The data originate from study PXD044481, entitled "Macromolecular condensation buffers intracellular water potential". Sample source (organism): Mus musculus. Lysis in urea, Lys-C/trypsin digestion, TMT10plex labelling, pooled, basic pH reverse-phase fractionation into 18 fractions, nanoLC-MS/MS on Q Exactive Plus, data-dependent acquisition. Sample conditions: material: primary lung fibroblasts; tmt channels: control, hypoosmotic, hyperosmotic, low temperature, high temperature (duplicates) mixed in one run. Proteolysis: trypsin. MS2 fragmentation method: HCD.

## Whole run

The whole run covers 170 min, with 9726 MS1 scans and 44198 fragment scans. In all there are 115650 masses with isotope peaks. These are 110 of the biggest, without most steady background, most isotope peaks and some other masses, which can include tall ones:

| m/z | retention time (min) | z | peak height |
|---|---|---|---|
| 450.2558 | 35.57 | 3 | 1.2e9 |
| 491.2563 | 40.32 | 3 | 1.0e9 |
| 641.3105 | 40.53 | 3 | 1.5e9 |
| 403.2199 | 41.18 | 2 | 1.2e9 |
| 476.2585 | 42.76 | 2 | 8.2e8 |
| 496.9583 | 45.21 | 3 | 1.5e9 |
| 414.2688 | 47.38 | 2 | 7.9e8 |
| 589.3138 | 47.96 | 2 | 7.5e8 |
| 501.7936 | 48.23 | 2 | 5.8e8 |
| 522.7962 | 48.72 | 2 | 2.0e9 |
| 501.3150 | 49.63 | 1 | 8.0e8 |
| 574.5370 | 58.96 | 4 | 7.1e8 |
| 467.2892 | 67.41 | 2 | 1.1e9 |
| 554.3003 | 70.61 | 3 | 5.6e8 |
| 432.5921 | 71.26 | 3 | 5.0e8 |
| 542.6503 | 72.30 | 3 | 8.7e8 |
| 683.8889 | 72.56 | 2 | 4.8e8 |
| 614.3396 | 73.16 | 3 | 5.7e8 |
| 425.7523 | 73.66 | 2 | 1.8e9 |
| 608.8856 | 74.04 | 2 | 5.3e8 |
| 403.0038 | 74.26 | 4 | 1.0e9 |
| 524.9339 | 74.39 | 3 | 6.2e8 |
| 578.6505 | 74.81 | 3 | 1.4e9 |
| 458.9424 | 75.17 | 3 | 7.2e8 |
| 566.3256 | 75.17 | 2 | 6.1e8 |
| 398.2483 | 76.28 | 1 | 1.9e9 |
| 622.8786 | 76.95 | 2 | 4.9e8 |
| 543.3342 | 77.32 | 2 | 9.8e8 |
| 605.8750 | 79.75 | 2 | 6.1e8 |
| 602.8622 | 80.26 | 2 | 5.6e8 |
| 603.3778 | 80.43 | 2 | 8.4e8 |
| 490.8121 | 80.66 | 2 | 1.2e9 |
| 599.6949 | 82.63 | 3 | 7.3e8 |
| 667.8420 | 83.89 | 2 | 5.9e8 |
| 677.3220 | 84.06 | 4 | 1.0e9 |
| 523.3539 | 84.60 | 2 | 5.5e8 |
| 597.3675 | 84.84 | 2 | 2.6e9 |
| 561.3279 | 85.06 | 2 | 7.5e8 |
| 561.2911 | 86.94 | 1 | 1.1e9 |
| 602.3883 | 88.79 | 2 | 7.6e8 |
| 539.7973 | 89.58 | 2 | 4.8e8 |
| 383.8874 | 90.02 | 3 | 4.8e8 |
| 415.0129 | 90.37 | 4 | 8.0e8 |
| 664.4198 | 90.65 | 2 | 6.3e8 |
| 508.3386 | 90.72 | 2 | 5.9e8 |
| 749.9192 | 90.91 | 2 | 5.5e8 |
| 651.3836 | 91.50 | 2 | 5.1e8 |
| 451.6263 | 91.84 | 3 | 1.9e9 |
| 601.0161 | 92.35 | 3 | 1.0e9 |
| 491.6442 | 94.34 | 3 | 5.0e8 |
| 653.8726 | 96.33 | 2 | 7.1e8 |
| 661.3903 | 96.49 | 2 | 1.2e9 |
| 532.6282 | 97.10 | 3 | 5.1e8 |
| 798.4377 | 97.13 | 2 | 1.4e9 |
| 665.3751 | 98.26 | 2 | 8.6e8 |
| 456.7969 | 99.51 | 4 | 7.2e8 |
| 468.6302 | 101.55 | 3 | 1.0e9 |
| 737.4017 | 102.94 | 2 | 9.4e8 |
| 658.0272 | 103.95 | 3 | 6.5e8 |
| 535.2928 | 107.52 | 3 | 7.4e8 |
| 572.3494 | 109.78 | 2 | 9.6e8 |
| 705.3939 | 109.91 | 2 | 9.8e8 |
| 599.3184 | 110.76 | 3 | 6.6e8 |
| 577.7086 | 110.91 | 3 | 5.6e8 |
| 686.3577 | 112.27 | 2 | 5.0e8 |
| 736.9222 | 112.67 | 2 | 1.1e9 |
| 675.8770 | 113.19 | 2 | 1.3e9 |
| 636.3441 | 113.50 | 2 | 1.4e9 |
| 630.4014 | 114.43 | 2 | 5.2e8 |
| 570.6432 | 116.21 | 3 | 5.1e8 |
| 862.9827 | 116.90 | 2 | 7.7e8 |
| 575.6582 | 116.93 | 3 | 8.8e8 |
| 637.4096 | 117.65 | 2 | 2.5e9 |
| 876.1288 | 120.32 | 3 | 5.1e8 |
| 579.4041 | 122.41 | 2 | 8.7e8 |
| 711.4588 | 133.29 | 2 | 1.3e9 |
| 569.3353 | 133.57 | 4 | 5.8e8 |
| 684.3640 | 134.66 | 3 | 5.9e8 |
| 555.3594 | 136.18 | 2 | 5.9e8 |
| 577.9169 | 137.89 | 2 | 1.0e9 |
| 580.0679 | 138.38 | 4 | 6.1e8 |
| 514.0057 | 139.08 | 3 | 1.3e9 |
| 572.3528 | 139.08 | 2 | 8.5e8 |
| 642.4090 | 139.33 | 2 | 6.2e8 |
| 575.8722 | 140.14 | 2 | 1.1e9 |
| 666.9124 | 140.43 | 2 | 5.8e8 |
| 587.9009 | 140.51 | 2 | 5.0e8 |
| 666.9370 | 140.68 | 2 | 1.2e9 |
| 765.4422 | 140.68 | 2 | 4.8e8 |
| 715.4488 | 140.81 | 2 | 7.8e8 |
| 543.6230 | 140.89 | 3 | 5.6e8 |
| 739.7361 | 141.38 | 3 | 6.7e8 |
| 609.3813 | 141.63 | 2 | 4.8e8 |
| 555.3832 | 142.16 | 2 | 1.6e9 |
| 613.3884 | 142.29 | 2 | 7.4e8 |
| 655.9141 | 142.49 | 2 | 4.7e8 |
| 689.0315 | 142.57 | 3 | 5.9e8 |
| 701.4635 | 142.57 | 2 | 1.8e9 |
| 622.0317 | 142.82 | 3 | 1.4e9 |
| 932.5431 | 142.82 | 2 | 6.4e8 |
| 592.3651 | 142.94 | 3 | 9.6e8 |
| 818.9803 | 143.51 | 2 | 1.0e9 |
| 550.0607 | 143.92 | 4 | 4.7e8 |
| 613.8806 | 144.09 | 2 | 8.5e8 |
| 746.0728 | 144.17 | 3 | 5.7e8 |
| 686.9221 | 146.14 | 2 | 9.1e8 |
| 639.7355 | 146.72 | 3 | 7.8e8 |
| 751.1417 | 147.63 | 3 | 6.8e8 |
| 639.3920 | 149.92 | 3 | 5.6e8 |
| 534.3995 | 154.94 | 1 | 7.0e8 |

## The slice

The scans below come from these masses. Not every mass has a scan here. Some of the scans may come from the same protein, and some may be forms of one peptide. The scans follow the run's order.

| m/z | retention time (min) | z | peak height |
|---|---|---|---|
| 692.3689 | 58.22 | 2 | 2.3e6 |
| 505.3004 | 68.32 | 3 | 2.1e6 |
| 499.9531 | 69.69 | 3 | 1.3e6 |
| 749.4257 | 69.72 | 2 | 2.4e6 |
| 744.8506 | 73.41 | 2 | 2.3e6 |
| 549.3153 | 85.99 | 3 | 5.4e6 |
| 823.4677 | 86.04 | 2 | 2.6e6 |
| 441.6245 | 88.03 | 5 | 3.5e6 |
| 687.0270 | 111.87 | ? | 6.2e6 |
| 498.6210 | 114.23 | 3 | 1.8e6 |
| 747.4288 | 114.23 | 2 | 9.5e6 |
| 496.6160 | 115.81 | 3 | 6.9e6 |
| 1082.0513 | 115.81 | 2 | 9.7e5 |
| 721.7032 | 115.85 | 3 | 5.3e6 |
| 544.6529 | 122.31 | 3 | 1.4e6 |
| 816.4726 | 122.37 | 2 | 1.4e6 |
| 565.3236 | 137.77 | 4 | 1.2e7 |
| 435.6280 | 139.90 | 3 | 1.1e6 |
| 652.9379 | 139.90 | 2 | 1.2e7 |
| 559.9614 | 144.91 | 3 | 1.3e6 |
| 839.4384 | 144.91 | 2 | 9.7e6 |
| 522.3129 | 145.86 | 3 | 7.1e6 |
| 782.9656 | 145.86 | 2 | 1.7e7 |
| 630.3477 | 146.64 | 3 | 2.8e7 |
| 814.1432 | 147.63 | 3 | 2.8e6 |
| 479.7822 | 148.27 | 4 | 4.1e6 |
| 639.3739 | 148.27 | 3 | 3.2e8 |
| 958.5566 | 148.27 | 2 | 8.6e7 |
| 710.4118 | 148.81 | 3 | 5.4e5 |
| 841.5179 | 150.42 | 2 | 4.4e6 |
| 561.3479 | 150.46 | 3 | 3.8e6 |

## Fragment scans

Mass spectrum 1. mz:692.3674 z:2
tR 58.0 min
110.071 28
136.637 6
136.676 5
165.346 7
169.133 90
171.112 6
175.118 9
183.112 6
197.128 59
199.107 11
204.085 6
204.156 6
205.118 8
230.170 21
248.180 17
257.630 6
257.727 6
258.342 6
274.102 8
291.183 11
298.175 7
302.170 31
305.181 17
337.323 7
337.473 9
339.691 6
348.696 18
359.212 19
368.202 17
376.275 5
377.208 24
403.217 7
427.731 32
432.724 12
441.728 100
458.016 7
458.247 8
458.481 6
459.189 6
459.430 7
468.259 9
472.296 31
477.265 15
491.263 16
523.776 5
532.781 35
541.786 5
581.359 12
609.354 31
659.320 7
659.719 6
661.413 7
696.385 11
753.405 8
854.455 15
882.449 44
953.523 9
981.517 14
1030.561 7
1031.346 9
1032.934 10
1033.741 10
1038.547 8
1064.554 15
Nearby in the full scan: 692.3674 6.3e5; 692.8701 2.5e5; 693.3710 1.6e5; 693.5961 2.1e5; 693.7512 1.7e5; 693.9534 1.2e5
Peptide call: [TMT6plex]-ELHSGEVTPVS
Confidence: 0.99
Protein: Isoform 2 of Dystrobrevin beta (Dtnb, O70585-2)
Fragment assignments: b6^2 441.728, int PV-CO 169.133, int PV 197.128, b6 882.449, b8-H2O^2 532.781, b3 609.354, y3 302.170, b2 472.296, Imm-H 110.071, b5^2 377.208, whole tag 230.170, b1 359.212, b5-H2O^2 368.202, b7^2 491.263, b8-H2O 1064.554, a6 854.455, b7 981.517, b6-H2O^2 432.724, a3 581.359, int TP 199.107, b4 696.385, a7 953.523, b5 753.405, y2 205.118, int SGE 274.102, int VTP 298.175, y4 403.217, int TP-CO 171.112, b8^2 541.786

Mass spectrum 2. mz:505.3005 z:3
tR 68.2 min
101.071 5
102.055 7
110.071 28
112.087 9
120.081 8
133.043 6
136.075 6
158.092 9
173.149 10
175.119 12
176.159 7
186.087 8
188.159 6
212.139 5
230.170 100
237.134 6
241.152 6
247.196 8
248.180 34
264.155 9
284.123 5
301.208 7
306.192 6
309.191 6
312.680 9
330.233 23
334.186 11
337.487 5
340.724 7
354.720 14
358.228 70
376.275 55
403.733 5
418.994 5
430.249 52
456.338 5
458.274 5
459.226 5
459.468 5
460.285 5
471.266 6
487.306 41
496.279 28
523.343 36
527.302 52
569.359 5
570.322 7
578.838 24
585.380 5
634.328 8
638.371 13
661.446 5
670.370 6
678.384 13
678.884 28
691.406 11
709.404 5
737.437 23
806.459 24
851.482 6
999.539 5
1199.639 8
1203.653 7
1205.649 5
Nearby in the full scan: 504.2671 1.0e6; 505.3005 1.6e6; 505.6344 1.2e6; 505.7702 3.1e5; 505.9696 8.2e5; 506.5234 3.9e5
Peptide call: [TMT6plex]-QPPRPADFK[TMT6plex]
Confidence: 0.99
Protein: Ras-related protein Rab-12 (Rab12, P35283)
Fragment assignments: whole tag 230.170, b1 358.228, y1 376.275, b6-NH3^2 430.249, y2 523.343, b7^2 496.279, y8^2 578.838, y5 806.459, a1 330.233, b4^2 354.720, y3 638.371, b4-NH3 691.406, Imm-R-NH3 112.087, int PPRPAD 634.328, Imm-F 120.081, y8-NH3^2 570.322, int PAD 284.123, y5^2 403.733, y4 709.404, Imm-Q 101.071

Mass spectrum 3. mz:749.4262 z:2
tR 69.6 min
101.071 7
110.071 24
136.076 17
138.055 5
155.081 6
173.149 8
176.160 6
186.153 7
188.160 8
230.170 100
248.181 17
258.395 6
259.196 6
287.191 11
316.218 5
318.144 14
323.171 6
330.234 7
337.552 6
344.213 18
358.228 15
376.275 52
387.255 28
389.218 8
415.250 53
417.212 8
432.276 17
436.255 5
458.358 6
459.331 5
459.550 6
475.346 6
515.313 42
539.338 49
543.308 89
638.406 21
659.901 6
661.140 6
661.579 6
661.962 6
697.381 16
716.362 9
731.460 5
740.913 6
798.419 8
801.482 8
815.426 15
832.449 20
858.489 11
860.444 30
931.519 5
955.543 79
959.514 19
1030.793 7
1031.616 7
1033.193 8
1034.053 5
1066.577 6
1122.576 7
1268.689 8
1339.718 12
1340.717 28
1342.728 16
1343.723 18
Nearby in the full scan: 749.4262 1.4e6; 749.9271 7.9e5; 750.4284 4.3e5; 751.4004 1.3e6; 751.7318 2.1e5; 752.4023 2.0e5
Peptide call: [TMT6plex]-GGAQPGYVYK[TMT6plex]
Confidence: 0.99
Protein: Rho guanine nucleotide exchange factor 25 (Arhgef25, Q9CWR0)
Fragment assignments: whole tag 230.170, b4 543.308, y6 955.543, b3 415.250, y1 376.275, y2 539.338, a4 515.313, b7 860.444, a3 387.255, y3 638.406, a7 832.449, b8 959.514, b2 344.213, Imm-Y 136.076, b6 697.381, int PGY 318.144, b1 287.191, y5 858.489, int PGYV 417.212, b9 1122.576, Imm-Q 101.071, precursor-NH3^2 740.913, a1 259.196, y7-NH3 1066.577, int PG 155.081, a2 316.218, a8 931.519

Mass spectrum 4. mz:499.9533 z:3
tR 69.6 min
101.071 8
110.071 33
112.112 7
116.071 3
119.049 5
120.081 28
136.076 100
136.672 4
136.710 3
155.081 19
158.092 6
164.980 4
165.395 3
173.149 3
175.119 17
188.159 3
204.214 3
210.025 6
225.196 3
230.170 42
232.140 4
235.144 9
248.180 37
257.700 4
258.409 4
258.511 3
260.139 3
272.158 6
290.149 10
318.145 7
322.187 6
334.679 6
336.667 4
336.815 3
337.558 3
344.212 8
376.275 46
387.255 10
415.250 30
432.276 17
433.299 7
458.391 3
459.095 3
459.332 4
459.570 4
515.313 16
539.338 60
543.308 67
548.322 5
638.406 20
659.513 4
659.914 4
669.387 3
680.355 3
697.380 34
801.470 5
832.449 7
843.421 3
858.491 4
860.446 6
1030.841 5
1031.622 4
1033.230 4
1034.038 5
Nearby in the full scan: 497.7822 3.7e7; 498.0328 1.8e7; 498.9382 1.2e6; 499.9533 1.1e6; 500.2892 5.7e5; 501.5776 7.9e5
The same neutral mass as scan 3, in a different charge state and at about the same time. The peaks in common include that scan's b3, b4, b6, b7, y1, y2, y3 and y5.
Peptide call: [TMT6plex]-GGAQPGYVYK[TMT6plex]
Confidence: 0.99
Protein: Rho guanine nucleotide exchange factor 25 (Arhgef25, Q9CWR0)
Fragment assignments: Imm-Y 136.076, b4 543.308, y2 539.338, y1 376.275, whole tag 230.170, b6 697.380, b3 415.250, y3 638.406, int PG 155.081, a4 515.313, a3 387.255, b2 344.212, Imm-Q 101.071, a7 832.449, int PGY 318.145, b7 860.446, y4 801.470, y5 858.491, b6-NH3 680.355, b7-NH3 843.421, a6 669.387

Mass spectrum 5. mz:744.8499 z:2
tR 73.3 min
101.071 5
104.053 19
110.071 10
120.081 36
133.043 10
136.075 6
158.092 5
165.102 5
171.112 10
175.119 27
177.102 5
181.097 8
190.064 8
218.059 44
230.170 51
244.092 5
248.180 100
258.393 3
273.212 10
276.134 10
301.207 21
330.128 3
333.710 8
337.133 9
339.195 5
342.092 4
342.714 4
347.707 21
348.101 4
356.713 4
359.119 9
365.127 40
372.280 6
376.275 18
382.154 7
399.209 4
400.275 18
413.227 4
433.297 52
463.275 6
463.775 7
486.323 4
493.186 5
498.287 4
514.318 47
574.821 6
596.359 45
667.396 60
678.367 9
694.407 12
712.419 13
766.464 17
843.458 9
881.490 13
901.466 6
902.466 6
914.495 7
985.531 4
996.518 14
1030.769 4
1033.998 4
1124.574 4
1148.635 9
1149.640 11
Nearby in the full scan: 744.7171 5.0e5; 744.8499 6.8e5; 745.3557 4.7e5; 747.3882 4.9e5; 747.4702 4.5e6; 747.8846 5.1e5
Peptide call: C[Carbamidomethyl]GFQDDVAYGK[TMT6plex]
Confidence: 0.99
Protein: Unconventional myosin-Id (Myo1d, Q5SYD0)
Fragment assignments: y4 667.396, y2 433.297, whole tag 230.170, y3 596.359, b2 218.059, b3 365.127, Imm-F 120.081, y1 376.275, y5 766.464, y7 996.518, y6 881.490, a1 133.043, int VA 171.112, int FQ 276.134, a3 337.133, int QDD 359.119, a2 190.064, Imm-Y 136.075, int QD 244.092, Imm-Q 101.071, b4 493.186, y8 1124.574, int DDV 330.128

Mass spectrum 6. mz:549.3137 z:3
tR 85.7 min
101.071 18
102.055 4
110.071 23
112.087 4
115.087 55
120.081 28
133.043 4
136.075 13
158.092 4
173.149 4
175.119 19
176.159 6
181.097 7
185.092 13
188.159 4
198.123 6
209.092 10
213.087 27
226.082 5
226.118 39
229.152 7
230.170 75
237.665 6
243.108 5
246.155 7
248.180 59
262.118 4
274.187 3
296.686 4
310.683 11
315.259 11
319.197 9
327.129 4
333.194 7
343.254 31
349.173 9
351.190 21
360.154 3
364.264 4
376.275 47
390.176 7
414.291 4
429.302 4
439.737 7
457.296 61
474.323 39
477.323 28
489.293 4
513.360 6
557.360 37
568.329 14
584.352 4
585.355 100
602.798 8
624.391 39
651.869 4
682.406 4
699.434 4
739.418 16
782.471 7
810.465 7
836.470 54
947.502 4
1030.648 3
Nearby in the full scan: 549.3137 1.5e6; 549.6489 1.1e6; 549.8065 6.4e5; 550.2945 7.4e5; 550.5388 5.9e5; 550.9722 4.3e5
Peptide call: [TMT6plex]-LNQPQPDFTK[TMT6plex]
Confidence: 0.99
Protein: Unconventional myosin-Id (Myo1d, Q5SYD0)
Fragment assignments: b3 585.355, whole tag 230.170, b2 457.296, y5 836.470, y1 376.275, int QP 226.118, y3 624.391, a3 557.360, b1 343.254, Imm-F 120.081, y2 477.323, int PD 213.087, Imm-Q 101.071, y4 739.418, b3-NH3 568.329, int PD-CO 185.092, a1 315.259, b5 810.465, a5 782.471, int QP-CO 198.123, int NQ 243.108, a2 429.302, y6-NH3 947.502, b4 682.406, int PDF 360.154

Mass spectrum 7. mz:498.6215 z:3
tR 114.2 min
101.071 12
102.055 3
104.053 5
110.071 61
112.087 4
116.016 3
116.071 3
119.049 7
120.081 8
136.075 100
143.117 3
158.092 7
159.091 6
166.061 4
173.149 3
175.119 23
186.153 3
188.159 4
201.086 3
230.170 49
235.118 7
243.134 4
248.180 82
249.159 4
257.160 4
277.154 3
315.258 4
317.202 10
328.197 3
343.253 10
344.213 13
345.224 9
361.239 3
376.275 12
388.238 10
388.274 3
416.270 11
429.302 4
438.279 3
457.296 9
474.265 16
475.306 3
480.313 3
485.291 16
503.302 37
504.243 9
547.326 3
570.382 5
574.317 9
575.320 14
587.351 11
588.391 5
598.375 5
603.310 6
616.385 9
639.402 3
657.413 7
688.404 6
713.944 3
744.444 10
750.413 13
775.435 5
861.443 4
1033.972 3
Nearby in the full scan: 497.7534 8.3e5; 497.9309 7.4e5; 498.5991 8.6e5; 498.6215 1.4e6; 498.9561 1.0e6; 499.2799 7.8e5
Peptide call: [TMT6plex]-SVSIQYLEAVR
Confidence: 0.99
Protein: Aminoacylase-1 (Acy1, Q99JW2)
Fragment assignments: Imm-Y 136.075, whole tag 230.170, b3 503.302, y1 175.119, b3-H2O 485.291, y4 474.265, y6 750.413, Imm-Q 101.071, y5 587.351, b2 416.270, b1 317.202, b5 744.444, b4 616.385, y3 345.224, y1-NH3 158.092, a4 588.391, b4-H2O 598.375, int LE 243.134, int YL-CO 249.159, Imm-R-NH3 112.087, y2-NH3 257.160, y7-NH3 861.443, a3 475.306, Imm-E 102.055, a2 388.274, int YL 277.154, int EA 201.086, y3-NH3 328.197

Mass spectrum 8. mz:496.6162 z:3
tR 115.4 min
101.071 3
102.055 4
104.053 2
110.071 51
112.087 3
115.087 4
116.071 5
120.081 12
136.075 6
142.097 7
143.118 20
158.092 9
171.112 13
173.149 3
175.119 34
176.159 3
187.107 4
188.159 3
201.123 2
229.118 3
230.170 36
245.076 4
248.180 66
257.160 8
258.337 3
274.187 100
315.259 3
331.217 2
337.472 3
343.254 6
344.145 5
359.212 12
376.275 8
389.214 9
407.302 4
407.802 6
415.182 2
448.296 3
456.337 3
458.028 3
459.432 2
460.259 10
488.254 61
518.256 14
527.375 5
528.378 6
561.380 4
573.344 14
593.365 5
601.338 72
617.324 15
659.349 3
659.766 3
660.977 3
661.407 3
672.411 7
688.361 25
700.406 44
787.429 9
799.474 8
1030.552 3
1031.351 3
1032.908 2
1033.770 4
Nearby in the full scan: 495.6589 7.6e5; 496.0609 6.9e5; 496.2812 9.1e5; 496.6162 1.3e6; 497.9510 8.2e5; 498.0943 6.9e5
Peptide call: [TMT6plex]-EELVVAVEDVR with an M+1 precursor
Confidence: 0.99
Protein: Catenin alpha-1 (Ctnna1, P26231)
Fragment assignments: y2 274.187, b3 601.338, b2 488.254, b4 700.406, whole tag 230.170, y1 175.119, y6 688.361, int VA-CO 143.118, y5 617.324, a3 573.344, y4 518.256, int VA 171.112, b1 359.212, a2 460.259, y1-NH3 158.092, y7 787.429, y3 389.214, b5 799.474, y2-NH3 257.160, a4 672.411, int VED 344.145, Imm-E 102.055, int ED 245.076, Imm-R-NH3 112.087, int VE 229.118, a1 331.217, int AVED 415.182, int VE-CO 201.123

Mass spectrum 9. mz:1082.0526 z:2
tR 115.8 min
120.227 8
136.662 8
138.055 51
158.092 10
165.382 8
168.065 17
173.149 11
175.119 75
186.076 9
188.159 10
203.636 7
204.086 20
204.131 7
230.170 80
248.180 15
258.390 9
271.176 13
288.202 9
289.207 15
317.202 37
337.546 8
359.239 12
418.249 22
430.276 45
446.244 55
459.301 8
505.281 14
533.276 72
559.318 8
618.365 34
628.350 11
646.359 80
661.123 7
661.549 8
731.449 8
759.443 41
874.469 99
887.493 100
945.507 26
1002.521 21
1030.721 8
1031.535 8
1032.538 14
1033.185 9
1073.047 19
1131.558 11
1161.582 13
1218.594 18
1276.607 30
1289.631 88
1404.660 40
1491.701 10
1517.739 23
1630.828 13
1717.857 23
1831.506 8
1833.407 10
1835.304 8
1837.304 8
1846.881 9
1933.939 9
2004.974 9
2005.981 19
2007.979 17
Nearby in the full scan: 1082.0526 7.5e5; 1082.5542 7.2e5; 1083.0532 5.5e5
Peptide call: [TMT6plex]-SESLIDASEDSQLEAAIR
Confidence: 0.99
Protein: UBX domain-containing protein 7 (Ubxn7, Q6P5G6)
Fragment assignments: y8 887.493, b6 874.469, y12 1289.631, whole tag 230.170, b4 646.359, y1 175.119, b3 533.276, b2 446.244, y4 430.276, b5 759.443, y13 1404.660, b1 317.202, a4 618.365, b10 1276.607, b7 945.507, y14 1517.739, y16 1717.857, a2 418.249, y9 1002.521, precursor-H2O^2 1073.047, y11 1218.594, a1 289.207, a3 505.281, b8 1032.538, y2-NH3 271.176, y15 1630.828, b9 1161.582, y3 359.239, y10 1131.558, b4-H2O 628.350, y1-NH3 158.092, b12 1491.701, y2 288.202, y5 559.318, a5 731.449

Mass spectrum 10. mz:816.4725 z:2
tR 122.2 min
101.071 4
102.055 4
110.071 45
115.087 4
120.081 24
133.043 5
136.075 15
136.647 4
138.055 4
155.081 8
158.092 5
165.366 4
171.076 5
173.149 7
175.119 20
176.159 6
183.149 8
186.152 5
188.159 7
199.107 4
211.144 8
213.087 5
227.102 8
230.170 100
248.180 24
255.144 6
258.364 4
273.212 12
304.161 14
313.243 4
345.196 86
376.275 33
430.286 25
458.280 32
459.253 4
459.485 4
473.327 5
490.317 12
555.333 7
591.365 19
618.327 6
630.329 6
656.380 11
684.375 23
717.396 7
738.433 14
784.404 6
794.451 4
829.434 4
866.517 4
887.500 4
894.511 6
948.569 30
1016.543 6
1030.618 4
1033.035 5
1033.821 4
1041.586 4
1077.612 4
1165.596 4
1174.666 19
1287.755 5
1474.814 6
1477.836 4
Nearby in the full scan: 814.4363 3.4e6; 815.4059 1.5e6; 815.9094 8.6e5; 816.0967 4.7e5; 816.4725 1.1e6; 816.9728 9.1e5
Peptide call: [TMT6plex]-DLPEPLFTNK[TMT6plex]
Confidence: 0.99
Protein: StAR-related lipid transfer protein 13 (Stard13, Q923Q2)
Fragment assignments: whole tag 230.170, b1 345.196, y1 376.275, b2 458.280, y6 948.569, a2 430.286, Imm-F 120.081, b4 684.375, y3 591.365, y8 1174.666, y4 738.433, y2 490.317, a4 656.380, int LP 211.144, int PE 227.102, int LP-CO 183.149, b3 555.333, b6 894.511, y9 1287.755, Imm-E 102.055, a6 866.517, b7 1041.586, int PE-CO 199.107, y7 1077.612

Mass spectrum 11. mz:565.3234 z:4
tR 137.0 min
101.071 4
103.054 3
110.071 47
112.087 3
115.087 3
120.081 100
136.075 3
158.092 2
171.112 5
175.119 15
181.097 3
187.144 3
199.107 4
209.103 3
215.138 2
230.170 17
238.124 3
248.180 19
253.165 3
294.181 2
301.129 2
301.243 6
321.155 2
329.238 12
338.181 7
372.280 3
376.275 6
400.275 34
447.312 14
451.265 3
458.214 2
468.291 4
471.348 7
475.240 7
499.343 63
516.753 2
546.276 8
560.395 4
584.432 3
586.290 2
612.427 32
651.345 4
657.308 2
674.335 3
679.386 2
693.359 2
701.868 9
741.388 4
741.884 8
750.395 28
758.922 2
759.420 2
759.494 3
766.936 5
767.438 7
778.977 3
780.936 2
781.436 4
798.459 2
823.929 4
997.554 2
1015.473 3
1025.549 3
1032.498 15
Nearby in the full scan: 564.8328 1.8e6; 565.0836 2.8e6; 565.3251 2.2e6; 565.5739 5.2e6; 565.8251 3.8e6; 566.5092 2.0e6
Peptide call: [TMT6plex]-VAVLFPTLRPGGFQAHYR
Confidence: 0.99
Protein: Sequestosome-1 (Sqstm1, Q64337)
Fragment assignments: Imm-F 120.081, b3 499.343, Imm-H 110.071, b2 400.275, b4 612.427, y13^2 750.395, whole tag 230.170, y9 1032.498, y1 175.119, b1 329.238, y12^2 701.868, y4 546.276, y13-NH3^2 741.884, y2 338.181, y3 475.240, a3 471.348, a1 301.243, int AV 171.112, y11^2 651.345, int PTLR 468.291, y13-H2O^2 741.388, int PT 199.107, y14^2 823.929, Imm-Q 101.071, b5 759.494, y3^2 238.124, int PT-H2O 181.097, Imm-R-NH3 112.087, a4 584.432, int TL-CO 187.144, int AH 209.103, Imm-Y 136.075, y5 674.335, a2 372.280, y9-NH3 1015.473, y12-NH3^2 693.359, y3-NH3 458.214, y9^2 516.753, y2-NH3 321.155, y1-NH3 158.092, y10-NH3^2 586.290, y5-NH3 657.308, int TL 215.138, int HY 301.129

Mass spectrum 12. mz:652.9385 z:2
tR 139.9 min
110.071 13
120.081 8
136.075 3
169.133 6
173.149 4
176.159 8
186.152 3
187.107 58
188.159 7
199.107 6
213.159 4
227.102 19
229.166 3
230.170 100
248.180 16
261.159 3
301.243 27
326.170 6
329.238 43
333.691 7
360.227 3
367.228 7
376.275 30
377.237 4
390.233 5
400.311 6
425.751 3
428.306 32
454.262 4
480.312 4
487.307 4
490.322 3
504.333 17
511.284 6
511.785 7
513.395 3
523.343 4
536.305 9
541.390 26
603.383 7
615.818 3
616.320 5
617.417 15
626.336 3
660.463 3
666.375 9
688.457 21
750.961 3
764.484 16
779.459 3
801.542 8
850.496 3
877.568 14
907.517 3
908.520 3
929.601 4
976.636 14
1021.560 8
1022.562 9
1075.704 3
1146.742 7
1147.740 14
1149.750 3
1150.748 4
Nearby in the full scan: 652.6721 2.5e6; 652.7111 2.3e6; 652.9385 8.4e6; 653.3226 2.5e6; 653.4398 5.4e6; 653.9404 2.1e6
Peptide call: [TMT6plex]-VVLFLQK[TMT6plex]
Confidence: 0.99
Protein: Unconventional myosin-Id (Myo1d, Q5SYD0)
Fragment assignments: whole tag 230.170, b1 329.238, b2 428.306, y1 376.275, a1 301.243, b3 541.390, b4 688.457, y2 504.333, y4 764.484, y3 617.417, y5 877.568, y6 976.636, Imm-F 120.081, b5 801.542, a2 400.311, int VL 213.159, b6 929.601, y2-NH3 487.307, y6-NH3^2 480.312, int LF 261.159, a4 660.463, int VLF 360.227, a3 513.395

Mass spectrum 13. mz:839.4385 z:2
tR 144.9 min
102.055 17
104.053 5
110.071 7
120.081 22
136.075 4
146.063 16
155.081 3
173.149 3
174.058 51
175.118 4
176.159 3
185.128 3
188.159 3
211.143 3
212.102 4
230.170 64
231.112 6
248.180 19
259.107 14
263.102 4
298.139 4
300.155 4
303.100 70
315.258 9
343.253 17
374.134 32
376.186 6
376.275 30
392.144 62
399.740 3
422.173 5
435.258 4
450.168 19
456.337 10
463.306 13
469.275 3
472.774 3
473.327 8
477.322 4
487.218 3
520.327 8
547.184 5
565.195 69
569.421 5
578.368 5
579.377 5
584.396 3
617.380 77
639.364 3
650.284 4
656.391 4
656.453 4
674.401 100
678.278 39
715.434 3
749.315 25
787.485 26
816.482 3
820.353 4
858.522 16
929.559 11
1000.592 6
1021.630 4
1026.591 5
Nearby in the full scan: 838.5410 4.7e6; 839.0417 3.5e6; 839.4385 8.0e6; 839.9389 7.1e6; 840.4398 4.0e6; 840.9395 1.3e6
Peptide call: [Acetyl]-MEFDLAAALGPGSK[TMT6plex]
Confidence: 0.99
Protein: RIKEN cDNA 2200002D01 gene (2200002D01Rik, Q9D809)
Fragment assignments: y5 674.401, y4 617.380, b2 303.100, b4 565.195, whole tag 230.170, int EFD 392.144, b1 174.058, b5 678.278, int EFD-H2O 374.134, y1 376.275, y6 787.485, b6 749.315, Imm-F 120.081, b3 450.168, Imm-E 102.055, a1 146.063, y7 858.522, y2 463.306, y8 929.559, y3 520.327, int FDL 376.186, y9 1000.592, b4-H2O 547.184, Imm-M 104.053, a3 422.173, y5-H2O 656.391, int FD 263.102, b7 820.353, a5 650.284, int DLA 300.155, int GPG 212.102, int GP 155.081, int LA 185.128

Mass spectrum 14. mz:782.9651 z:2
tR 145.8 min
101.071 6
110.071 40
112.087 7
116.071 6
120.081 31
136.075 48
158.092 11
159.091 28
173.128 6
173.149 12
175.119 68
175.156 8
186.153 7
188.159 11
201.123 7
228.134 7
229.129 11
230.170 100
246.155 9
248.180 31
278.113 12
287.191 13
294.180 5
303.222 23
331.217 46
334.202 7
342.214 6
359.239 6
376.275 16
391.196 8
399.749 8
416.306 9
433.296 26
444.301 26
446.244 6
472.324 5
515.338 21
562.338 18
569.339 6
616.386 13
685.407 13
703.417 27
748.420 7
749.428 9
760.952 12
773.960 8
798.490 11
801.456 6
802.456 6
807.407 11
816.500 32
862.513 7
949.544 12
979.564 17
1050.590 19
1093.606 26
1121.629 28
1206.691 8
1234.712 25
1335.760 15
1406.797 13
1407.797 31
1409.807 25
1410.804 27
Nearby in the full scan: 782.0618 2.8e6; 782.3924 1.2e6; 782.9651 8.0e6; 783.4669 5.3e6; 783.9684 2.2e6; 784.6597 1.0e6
Peptide call: [TMT6plex]-TLATSLYNLLAR
Confidence: 0.99
Protein: Beta-galactosidase (Glb1, P23780)
Fragment assignments: whole tag 230.170, y1 175.119, Imm-Y 136.075, b1 331.217, b6 816.500, y10 1121.629, b5 703.417, b2 444.301, b8 1093.606, y11 1234.712, a1 303.222, b3 515.338, y9 1050.590, b7 979.564, b5-H2O 685.407, b4 616.386, y8 949.544, int YN 278.113, y1-NH3 158.092, b6-H2O 798.490, y2-NH3 229.129, a2 416.306, y6 749.428, y2 246.155, int LYN 391.196, precursor-H2O^2 773.960, b9 1206.691, int SL 201.123, Imm-R-NH3 112.087, y7 862.513, int NL 228.134, y3 359.239, y3-NH3 342.214, y5-NH3 569.339, int SL-CO 173.128, y4 472.324

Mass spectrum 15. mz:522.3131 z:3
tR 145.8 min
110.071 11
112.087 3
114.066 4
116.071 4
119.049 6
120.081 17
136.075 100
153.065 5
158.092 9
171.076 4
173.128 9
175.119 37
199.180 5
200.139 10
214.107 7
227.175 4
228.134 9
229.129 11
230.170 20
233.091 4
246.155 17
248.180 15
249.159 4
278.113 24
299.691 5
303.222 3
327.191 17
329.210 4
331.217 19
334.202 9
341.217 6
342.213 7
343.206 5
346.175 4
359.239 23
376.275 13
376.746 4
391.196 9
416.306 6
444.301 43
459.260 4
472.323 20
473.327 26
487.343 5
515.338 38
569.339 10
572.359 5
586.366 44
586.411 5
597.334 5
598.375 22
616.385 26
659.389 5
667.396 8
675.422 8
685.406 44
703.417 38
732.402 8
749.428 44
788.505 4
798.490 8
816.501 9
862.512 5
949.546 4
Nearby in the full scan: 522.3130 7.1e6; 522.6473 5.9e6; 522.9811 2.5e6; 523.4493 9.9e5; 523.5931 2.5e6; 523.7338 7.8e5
Same neutral mass as scan 14, at another charge and at about the same time. Recurring here: that scan's b6, y1, y2, y3, y4, y6, y7 and y8.
Peptide call: [TMT6plex]-TLATSLYNLLAR
Confidence: 0.99
Protein: Beta-galactosidase (Glb1, P23780)
Fragment assignments: Imm-Y 136.075, b5-H2O 685.406, y5 586.366, y6 749.428, b2 444.301, b3 515.338, b5 703.417, y1 175.119, b4 616.385, int YN 278.113, y3 359.239, b4-H2O 598.375, y4 472.323, whole tag 230.170, b1 331.217, y2 246.155, y2-NH3 229.129, int NL-CO 200.139, y5-NH3 569.339, y1-NH3 158.092, b6 816.501, int NL 228.134, int LYN 391.196, a5 675.422, b6-H2O 798.490, y6-NH3 732.402, y3-NH3 342.213, a2 416.306, int NLL 341.217, int LL-CO 199.180, a3 487.343, y7 862.512, y8 949.546, int LL 227.175, a6 788.505, Imm-R-NH3 112.087, a1 303.222

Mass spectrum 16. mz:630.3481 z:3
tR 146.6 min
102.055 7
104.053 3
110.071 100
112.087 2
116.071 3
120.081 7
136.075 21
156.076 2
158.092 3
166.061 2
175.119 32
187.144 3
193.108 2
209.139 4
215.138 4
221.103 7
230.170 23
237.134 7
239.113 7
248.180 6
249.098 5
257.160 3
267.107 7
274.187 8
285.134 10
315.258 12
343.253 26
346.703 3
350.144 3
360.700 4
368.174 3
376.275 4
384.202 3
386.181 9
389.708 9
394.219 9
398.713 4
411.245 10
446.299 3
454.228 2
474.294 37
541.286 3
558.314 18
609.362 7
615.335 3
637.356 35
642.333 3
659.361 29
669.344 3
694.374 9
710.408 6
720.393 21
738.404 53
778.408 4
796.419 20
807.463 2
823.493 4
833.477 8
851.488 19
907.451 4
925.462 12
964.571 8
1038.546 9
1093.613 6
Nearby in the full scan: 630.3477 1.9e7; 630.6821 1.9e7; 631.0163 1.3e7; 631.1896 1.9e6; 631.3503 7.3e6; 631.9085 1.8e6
Peptide call: [TMT6plex]-IMYTILEHTFHVR
Confidence: 0.99
Protein: Glycine--tRNA ligase (Gars1, Q9CZD3)
Fragment assignments: Imm-H 110.071, b4 738.404, b2 474.294, b3 637.356, y1 175.119, y5 659.361, b1 343.253, whole tag 230.170, b4-H2O 720.393, Imm-Y 136.075, y6 796.419, b5 851.488, y4 558.314, y7 925.462, a1 315.258, y3 411.245, int FH 285.134, int HTF 386.181, y8 1038.546, y6-H2O^2 389.708, y3-NH3 394.219, y2 274.187, b6 964.571, b5-H2O 833.477, int HT-H2O 221.103, int HV 237.134, Imm-E 102.055, Imm-F 120.081, int HT 239.113, int EH 267.107, a3 609.362, a4 710.408, b7 1093.613, int EH-H2O 249.098, a5 823.493, int HV-CO 209.139, y6^2 398.713, y7-H2O 907.451, y6-H2O 778.408, int TI 215.138, y1-NH3 158.092, Imm-M 104.053, y4-NH3 541.286, y5-NH3 642.333, int FHV 384.202, int TI-CO 187.144, y2-NH3 257.160, a2 446.299, y7-H2O^2 454.228, Imm-R-NH3 112.087

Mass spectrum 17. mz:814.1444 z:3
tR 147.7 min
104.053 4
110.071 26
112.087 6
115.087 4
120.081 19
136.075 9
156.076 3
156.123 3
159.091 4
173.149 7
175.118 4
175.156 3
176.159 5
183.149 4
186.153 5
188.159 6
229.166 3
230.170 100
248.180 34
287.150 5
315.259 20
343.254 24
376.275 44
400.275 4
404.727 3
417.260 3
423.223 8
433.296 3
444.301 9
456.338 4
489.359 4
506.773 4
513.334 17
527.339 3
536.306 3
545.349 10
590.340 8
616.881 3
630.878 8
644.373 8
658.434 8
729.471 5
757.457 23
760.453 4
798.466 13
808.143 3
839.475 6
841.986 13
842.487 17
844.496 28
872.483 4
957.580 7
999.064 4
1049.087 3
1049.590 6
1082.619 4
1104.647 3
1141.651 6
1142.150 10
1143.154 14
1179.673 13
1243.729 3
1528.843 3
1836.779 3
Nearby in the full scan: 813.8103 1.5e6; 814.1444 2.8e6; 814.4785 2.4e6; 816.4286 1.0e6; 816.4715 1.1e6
Peptide call: [TMT6plex]-LTTLADLFRPPIDLMHK[TMT6plex] with an M+1 precursor
Confidence: 0.99
Protein: UBX domain-containing protein 7 (Ubxn7, Q6P5G6)
Fragment assignments: whole tag 230.170, y1 376.275, b6 844.496, Imm-H 110.071, b1 343.254, y4 757.457, a1 315.259, Imm-F 120.081, y2 513.334, b13^2+i 842.487, b13^2 841.986, y8 1179.673, y11^2 798.466, b3 545.349, b2 444.301, y8^2 590.340, b9^2 630.878, y3 644.373, int PPID 423.223, b4 658.434, b7 957.580, Imm-R-NH3 112.087, y16^2+i 1049.590, b5 729.471, Imm-M 104.053, y7 1082.619, y5 872.483, b8 1104.647, b3-H2O 527.339, int LFR 417.260, int PPIDL 536.306, b9-NH3 1243.729, y16^2 1049.087

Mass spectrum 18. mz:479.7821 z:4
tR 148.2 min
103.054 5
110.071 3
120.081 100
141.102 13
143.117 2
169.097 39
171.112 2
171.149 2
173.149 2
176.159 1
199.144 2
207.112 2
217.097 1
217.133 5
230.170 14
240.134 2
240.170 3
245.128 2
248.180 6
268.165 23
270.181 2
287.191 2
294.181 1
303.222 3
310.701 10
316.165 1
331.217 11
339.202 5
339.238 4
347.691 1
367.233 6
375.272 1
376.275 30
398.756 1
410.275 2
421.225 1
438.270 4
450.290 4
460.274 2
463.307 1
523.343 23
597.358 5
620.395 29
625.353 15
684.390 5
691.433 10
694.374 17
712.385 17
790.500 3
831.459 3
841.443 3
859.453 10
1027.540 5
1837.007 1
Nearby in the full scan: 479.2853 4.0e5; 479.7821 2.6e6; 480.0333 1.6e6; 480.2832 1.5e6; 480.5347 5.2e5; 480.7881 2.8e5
Peptide call: [TMT6plex]-TFFSFPAVVAPFK[TMT6plex]
Confidence: 0.99
Protein: Glycine--tRNA ligase (Gars1, Q9CZD3)
Fragment assignments: Imm-F 120.081, int PA 169.097, y1 376.275, y3 620.395, y2 523.343, int PAV 268.165, b4-H2O 694.374, b4 712.385, b3 625.353, whole tag 230.170, int PA-CO 141.102, b1 331.217, y4 691.433, b5 859.453, y3^2 310.701, int PAVV 367.233, a3 597.358, b7 1027.540, a4 684.390, int FP-CO 217.133, a2 450.290, int PAVVA 438.270, a5 831.459, b5-H2O 841.443, y5 790.500, a1 303.222, int AV 171.112, int VV-CO 171.149, int AVV 270.181, int FP 245.128, b2-H2O 460.274, int AV-CO 143.117, int VV 199.144, int FPA 316.165

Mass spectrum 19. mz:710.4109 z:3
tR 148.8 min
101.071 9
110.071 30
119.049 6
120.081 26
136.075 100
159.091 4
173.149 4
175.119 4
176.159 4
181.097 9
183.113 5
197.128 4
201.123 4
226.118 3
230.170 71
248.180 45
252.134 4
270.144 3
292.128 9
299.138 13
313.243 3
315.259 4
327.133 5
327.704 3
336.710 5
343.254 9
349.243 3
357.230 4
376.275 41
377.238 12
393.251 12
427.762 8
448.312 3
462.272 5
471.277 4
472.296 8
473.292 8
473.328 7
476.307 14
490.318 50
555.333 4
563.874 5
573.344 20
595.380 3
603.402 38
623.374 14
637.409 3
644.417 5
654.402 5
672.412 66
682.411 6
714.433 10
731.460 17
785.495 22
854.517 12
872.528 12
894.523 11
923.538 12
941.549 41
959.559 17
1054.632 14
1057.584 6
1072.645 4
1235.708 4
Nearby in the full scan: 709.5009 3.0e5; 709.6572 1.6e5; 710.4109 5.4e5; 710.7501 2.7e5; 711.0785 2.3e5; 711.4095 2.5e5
Peptide call: [TMT6plex]-LETVISSIYYQLNK[TMT6plex]
Confidence: 0.99
Protein: Isoform 2 of Dystrobrevin beta (Dtnb, O70585-2) (or a close relative)
Fragment assignments: Imm-Y 136.075, whole tag 230.170, b4 672.412, y2 490.318, b7-H2O 941.549, y1 376.275, y3 603.402, b5 785.495, b3 573.344, b7 959.559, y4 731.460, b8-H2O 1054.632, int YY-CO 299.138, b6 872.528, b6-H2O 854.517, y5 894.523, y4-NH3 714.433, Imm-Q 101.071, int YQ 292.128, b1 343.254, y2-NH3 473.292, b2 472.296, y6 1057.584, a4 644.417, int TV-H2O 183.113, b4-H2O 654.402, int YY 327.133, b8 1072.645, a1 315.259, b9 1235.708, int TV 201.123, b3-H2O 555.333

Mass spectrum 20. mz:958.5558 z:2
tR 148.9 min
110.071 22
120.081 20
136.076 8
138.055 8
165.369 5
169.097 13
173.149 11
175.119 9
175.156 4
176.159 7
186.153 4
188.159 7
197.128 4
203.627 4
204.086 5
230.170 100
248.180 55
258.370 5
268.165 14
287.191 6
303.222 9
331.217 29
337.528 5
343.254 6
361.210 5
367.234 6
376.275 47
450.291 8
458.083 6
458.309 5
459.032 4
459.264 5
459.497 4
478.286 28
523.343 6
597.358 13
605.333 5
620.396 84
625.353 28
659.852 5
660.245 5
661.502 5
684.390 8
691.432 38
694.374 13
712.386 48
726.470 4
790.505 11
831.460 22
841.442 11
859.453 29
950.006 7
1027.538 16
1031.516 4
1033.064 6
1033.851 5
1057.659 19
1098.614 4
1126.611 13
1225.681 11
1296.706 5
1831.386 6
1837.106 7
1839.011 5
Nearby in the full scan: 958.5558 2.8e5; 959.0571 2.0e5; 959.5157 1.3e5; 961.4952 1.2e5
Same neutral mass as scan 18, at another charge. Shared peaks include scan 18's b4, b5, b7, y1, y2, y3, y4 and y5.
Peptide call: [TMT6plex]-TFFSFPAVVAPFK[TMT6plex]
Confidence: 0.99
Protein: Glycine--tRNA ligase (Gars1, Q9CZD3)
Fragment assignments: whole tag 230.170, y3 620.396, b4 712.386, y1 376.275, y4 691.432, b1 331.217, b5 859.453, b2 478.286, b3 625.353, a5 831.460, Imm-F 120.081, y8 1057.659, b7 1027.538, int PAV 268.165, b8 1126.611, b4-H2O 694.374, a3 597.358, int PA 169.097, b9 1225.681, b5-H2O 841.442, y5 790.505, a1 303.222, a4 684.390, a2 450.291, y2 523.343, int PAVV 367.234, b10 1296.706, a8 1098.614

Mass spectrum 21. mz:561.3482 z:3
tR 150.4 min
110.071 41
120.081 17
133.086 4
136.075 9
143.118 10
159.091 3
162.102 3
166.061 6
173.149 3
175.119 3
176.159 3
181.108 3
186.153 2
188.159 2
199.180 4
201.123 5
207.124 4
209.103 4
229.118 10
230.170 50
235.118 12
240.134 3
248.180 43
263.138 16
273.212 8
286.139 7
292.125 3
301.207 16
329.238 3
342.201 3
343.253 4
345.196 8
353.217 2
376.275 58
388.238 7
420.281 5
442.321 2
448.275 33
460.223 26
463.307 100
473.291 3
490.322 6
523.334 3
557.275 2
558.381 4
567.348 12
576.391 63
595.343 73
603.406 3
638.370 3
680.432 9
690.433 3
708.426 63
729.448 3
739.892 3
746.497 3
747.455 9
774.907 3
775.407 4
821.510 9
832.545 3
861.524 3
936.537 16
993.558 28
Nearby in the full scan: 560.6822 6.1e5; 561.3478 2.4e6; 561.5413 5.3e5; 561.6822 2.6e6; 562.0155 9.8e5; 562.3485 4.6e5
Peptide call: [TMT6plex]-AFFLLDGILSK[TMT6plex]
Confidence: 0.99
Protein: Hepatocyte growth factor receptor (Met, P16056)
Fragment assignments: y2 463.307, b3 595.343, y3 576.391, b4 708.426, y1 376.275, whole tag 230.170, b2 448.275, b7 993.558, Imm-F 120.081, b6 936.537, b1 301.207, a3 567.348, int LD 229.118, a4 680.432, b5 821.510, a1 273.212, int LDG 286.139, a2 420.281, int LS 201.123, y3-H2O 558.381, y5 746.497, y6 861.524, int LLD 342.201

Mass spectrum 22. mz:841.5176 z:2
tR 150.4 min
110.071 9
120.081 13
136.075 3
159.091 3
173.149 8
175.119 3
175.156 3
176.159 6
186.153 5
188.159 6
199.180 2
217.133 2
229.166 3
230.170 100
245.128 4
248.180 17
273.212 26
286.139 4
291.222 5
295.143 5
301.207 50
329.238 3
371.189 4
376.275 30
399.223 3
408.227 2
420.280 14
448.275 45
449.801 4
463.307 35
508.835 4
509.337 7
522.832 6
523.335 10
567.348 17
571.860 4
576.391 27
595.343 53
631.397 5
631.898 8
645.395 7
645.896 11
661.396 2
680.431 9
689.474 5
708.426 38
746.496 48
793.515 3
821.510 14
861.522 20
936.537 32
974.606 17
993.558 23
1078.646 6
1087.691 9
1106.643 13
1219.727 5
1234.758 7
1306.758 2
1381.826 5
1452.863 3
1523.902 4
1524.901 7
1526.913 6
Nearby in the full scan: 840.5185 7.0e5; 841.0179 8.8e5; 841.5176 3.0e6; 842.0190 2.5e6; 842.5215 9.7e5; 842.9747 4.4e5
Same neutral mass as scan 21, at another charge and at about the same time. The peaks in common include that scan's b5, b6, b7, y1, y2, y3, y5 and y6.
Peptide call: [TMT6plex]-AFFLLDGILSK[TMT6plex]
Confidence: 0.99
Protein: Hepatocyte growth factor receptor (Met, P16056)
Fragment assignments: whole tag 230.170, b3 595.343, b1 301.207, y5 746.496, b2 448.275, b4 708.426, y2 463.307, b6 936.537, y1 376.275, y3 576.391, a1 273.212, b7 993.558, y6 861.522, a3 567.348, y7 974.606, b5 821.510, a2 420.280, b8 1106.643, Imm-F 120.081, y8 1087.691, a4 680.431, y9 1234.758, a8 1078.646, y10 1381.826, int FF 295.143, b9 1219.727, y4 689.474, int LDG 286.139, a5 793.515, int LLDG 399.223, int FFL 408.227, b10 1306.758

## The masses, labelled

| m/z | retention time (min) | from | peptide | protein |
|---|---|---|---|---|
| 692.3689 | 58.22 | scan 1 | [TMT6plex]-ELHSGEVTPVS | Dtnb |
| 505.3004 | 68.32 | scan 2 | [TMT6plex]-QPPRPADFK[TMT6plex] | Rab12 |
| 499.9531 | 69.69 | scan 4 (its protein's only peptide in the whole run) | [TMT6plex]-GGAQPGYVYK[TMT6plex] | Arhgef25 (rests on one peptide) |
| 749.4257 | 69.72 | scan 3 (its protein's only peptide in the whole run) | [TMT6plex]-GGAQPGYVYK[TMT6plex] | Arhgef25 (rests on one peptide) |
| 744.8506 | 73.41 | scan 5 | C[Carbamidomethyl]GFQDDVAYGK[TMT6plex] | Myo1d |
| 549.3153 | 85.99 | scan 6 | [TMT6plex]-LNQPQPDFTK[TMT6plex] | Myo1d |
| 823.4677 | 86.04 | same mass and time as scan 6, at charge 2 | [TMT6plex]-LNQPQPDFTK[TMT6plex] | Myo1d |
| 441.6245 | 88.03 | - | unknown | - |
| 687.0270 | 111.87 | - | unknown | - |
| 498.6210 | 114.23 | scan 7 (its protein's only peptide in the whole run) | [TMT6plex]-SVSIQYLEAVR | Acy1 (rests on one peptide) |
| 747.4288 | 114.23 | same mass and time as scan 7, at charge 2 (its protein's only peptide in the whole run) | [TMT6plex]-SVSIQYLEAVR | Acy1 (rests on one peptide) |
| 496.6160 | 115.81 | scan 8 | [TMT6plex]-EELVVAVEDVR with an M+1 precursor | Ctnna1 |
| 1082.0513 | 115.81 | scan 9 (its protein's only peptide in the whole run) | [TMT6plex]-SESLIDASEDSQLEAAIR | Ubxn7 (rests on one peptide) |
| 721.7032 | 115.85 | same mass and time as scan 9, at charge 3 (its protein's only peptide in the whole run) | [TMT6plex]-SESLIDASEDSQLEAAIR | Ubxn7 (rests on one peptide) |
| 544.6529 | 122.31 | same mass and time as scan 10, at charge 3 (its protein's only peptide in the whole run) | [TMT6plex]-DLPEPLFTNK[TMT6plex] | Stard13 (rests on one peptide) |
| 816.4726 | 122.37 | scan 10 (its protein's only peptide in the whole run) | [TMT6plex]-DLPEPLFTNK[TMT6plex] | Stard13 (rests on one peptide) |
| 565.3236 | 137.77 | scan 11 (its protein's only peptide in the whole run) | [TMT6plex]-VAVLFPTLRPGGFQAHYR | Sqstm1 (rests on one peptide) |
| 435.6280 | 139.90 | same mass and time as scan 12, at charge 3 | [TMT6plex]-VVLFLQK[TMT6plex] | Myo1d |
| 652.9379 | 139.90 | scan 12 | [TMT6plex]-VVLFLQK[TMT6plex] | Myo1d |
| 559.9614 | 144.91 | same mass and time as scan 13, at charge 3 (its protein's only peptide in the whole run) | [Acetyl]-MEFDLAAALGPGSK[TMT6plex] | RIKEN cDNA 2200002D01 gene (Q9D809) (rests on one peptide) |
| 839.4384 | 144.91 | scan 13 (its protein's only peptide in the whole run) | [Acetyl]-MEFDLAAALGPGSK[TMT6plex] | RIKEN cDNA 2200002D01 gene (Q9D809) (rests on one peptide) |
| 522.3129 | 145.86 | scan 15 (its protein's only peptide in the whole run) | [TMT6plex]-TLATSLYNLLAR | Glb1 (rests on one peptide) |
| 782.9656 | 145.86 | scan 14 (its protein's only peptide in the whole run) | [TMT6plex]-TLATSLYNLLAR | Glb1 (rests on one peptide) |
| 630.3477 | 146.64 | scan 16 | [TMT6plex]-IMYTILEHTFHVR | Gars1 |
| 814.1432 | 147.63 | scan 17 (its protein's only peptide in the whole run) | [TMT6plex]-LTTLADLFRPPIDLMHK[TMT6plex] with an M+1 precursor | Ubxn7 (rests on one peptide) |
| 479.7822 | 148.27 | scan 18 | [TMT6plex]-TFFSFPAVVAPFK[TMT6plex] | Gars1 |
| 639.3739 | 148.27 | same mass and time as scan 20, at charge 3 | [TMT6plex]-TFFSFPAVVAPFK[TMT6plex] | Gars1 |
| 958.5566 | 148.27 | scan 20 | [TMT6plex]-TFFSFPAVVAPFK[TMT6plex] | Gars1 |
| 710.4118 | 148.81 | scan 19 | [TMT6plex]-LETVISSIYYQLNK[TMT6plex] | Dtnb (or a close relative) |
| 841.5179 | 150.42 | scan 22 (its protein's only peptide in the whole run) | [TMT6plex]-AFFLLDGILSK[TMT6plex] | Met (rests on one peptide) |
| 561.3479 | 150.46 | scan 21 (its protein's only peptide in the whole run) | [TMT6plex]-AFFLLDGILSK[TMT6plex] | Met (rests on one peptide) |

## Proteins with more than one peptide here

- Scans 1 and 19: 2 peptides of Isoform 2 of Dystrobrevin beta (Dtnb, O70585-2). These scans cover residues 81-94 and 605-615 of its 615 residues. 1 of the peptides could also come from a close relative.
- Scans 5, 6 and 12: 3 peptides of Unconventional myosin-Id (Myo1d, Q5SYD0). These scans cover residues 666-676, 701-707 and 985-994 of its 1006 residues.
- Scans 9 and 17: 2 peptides of UBX domain-containing protein 7 (Ubxn7, Q6P5G6). These scans cover residues 113-129 and 256-273 of its 467 residues.
- Scans 16, 18 and 20: 2 peptides of Glycine--tRNA ligase (Gars1, Q9CZD3). These scans cover residues 574-586 and 593-605 of its 729 residues.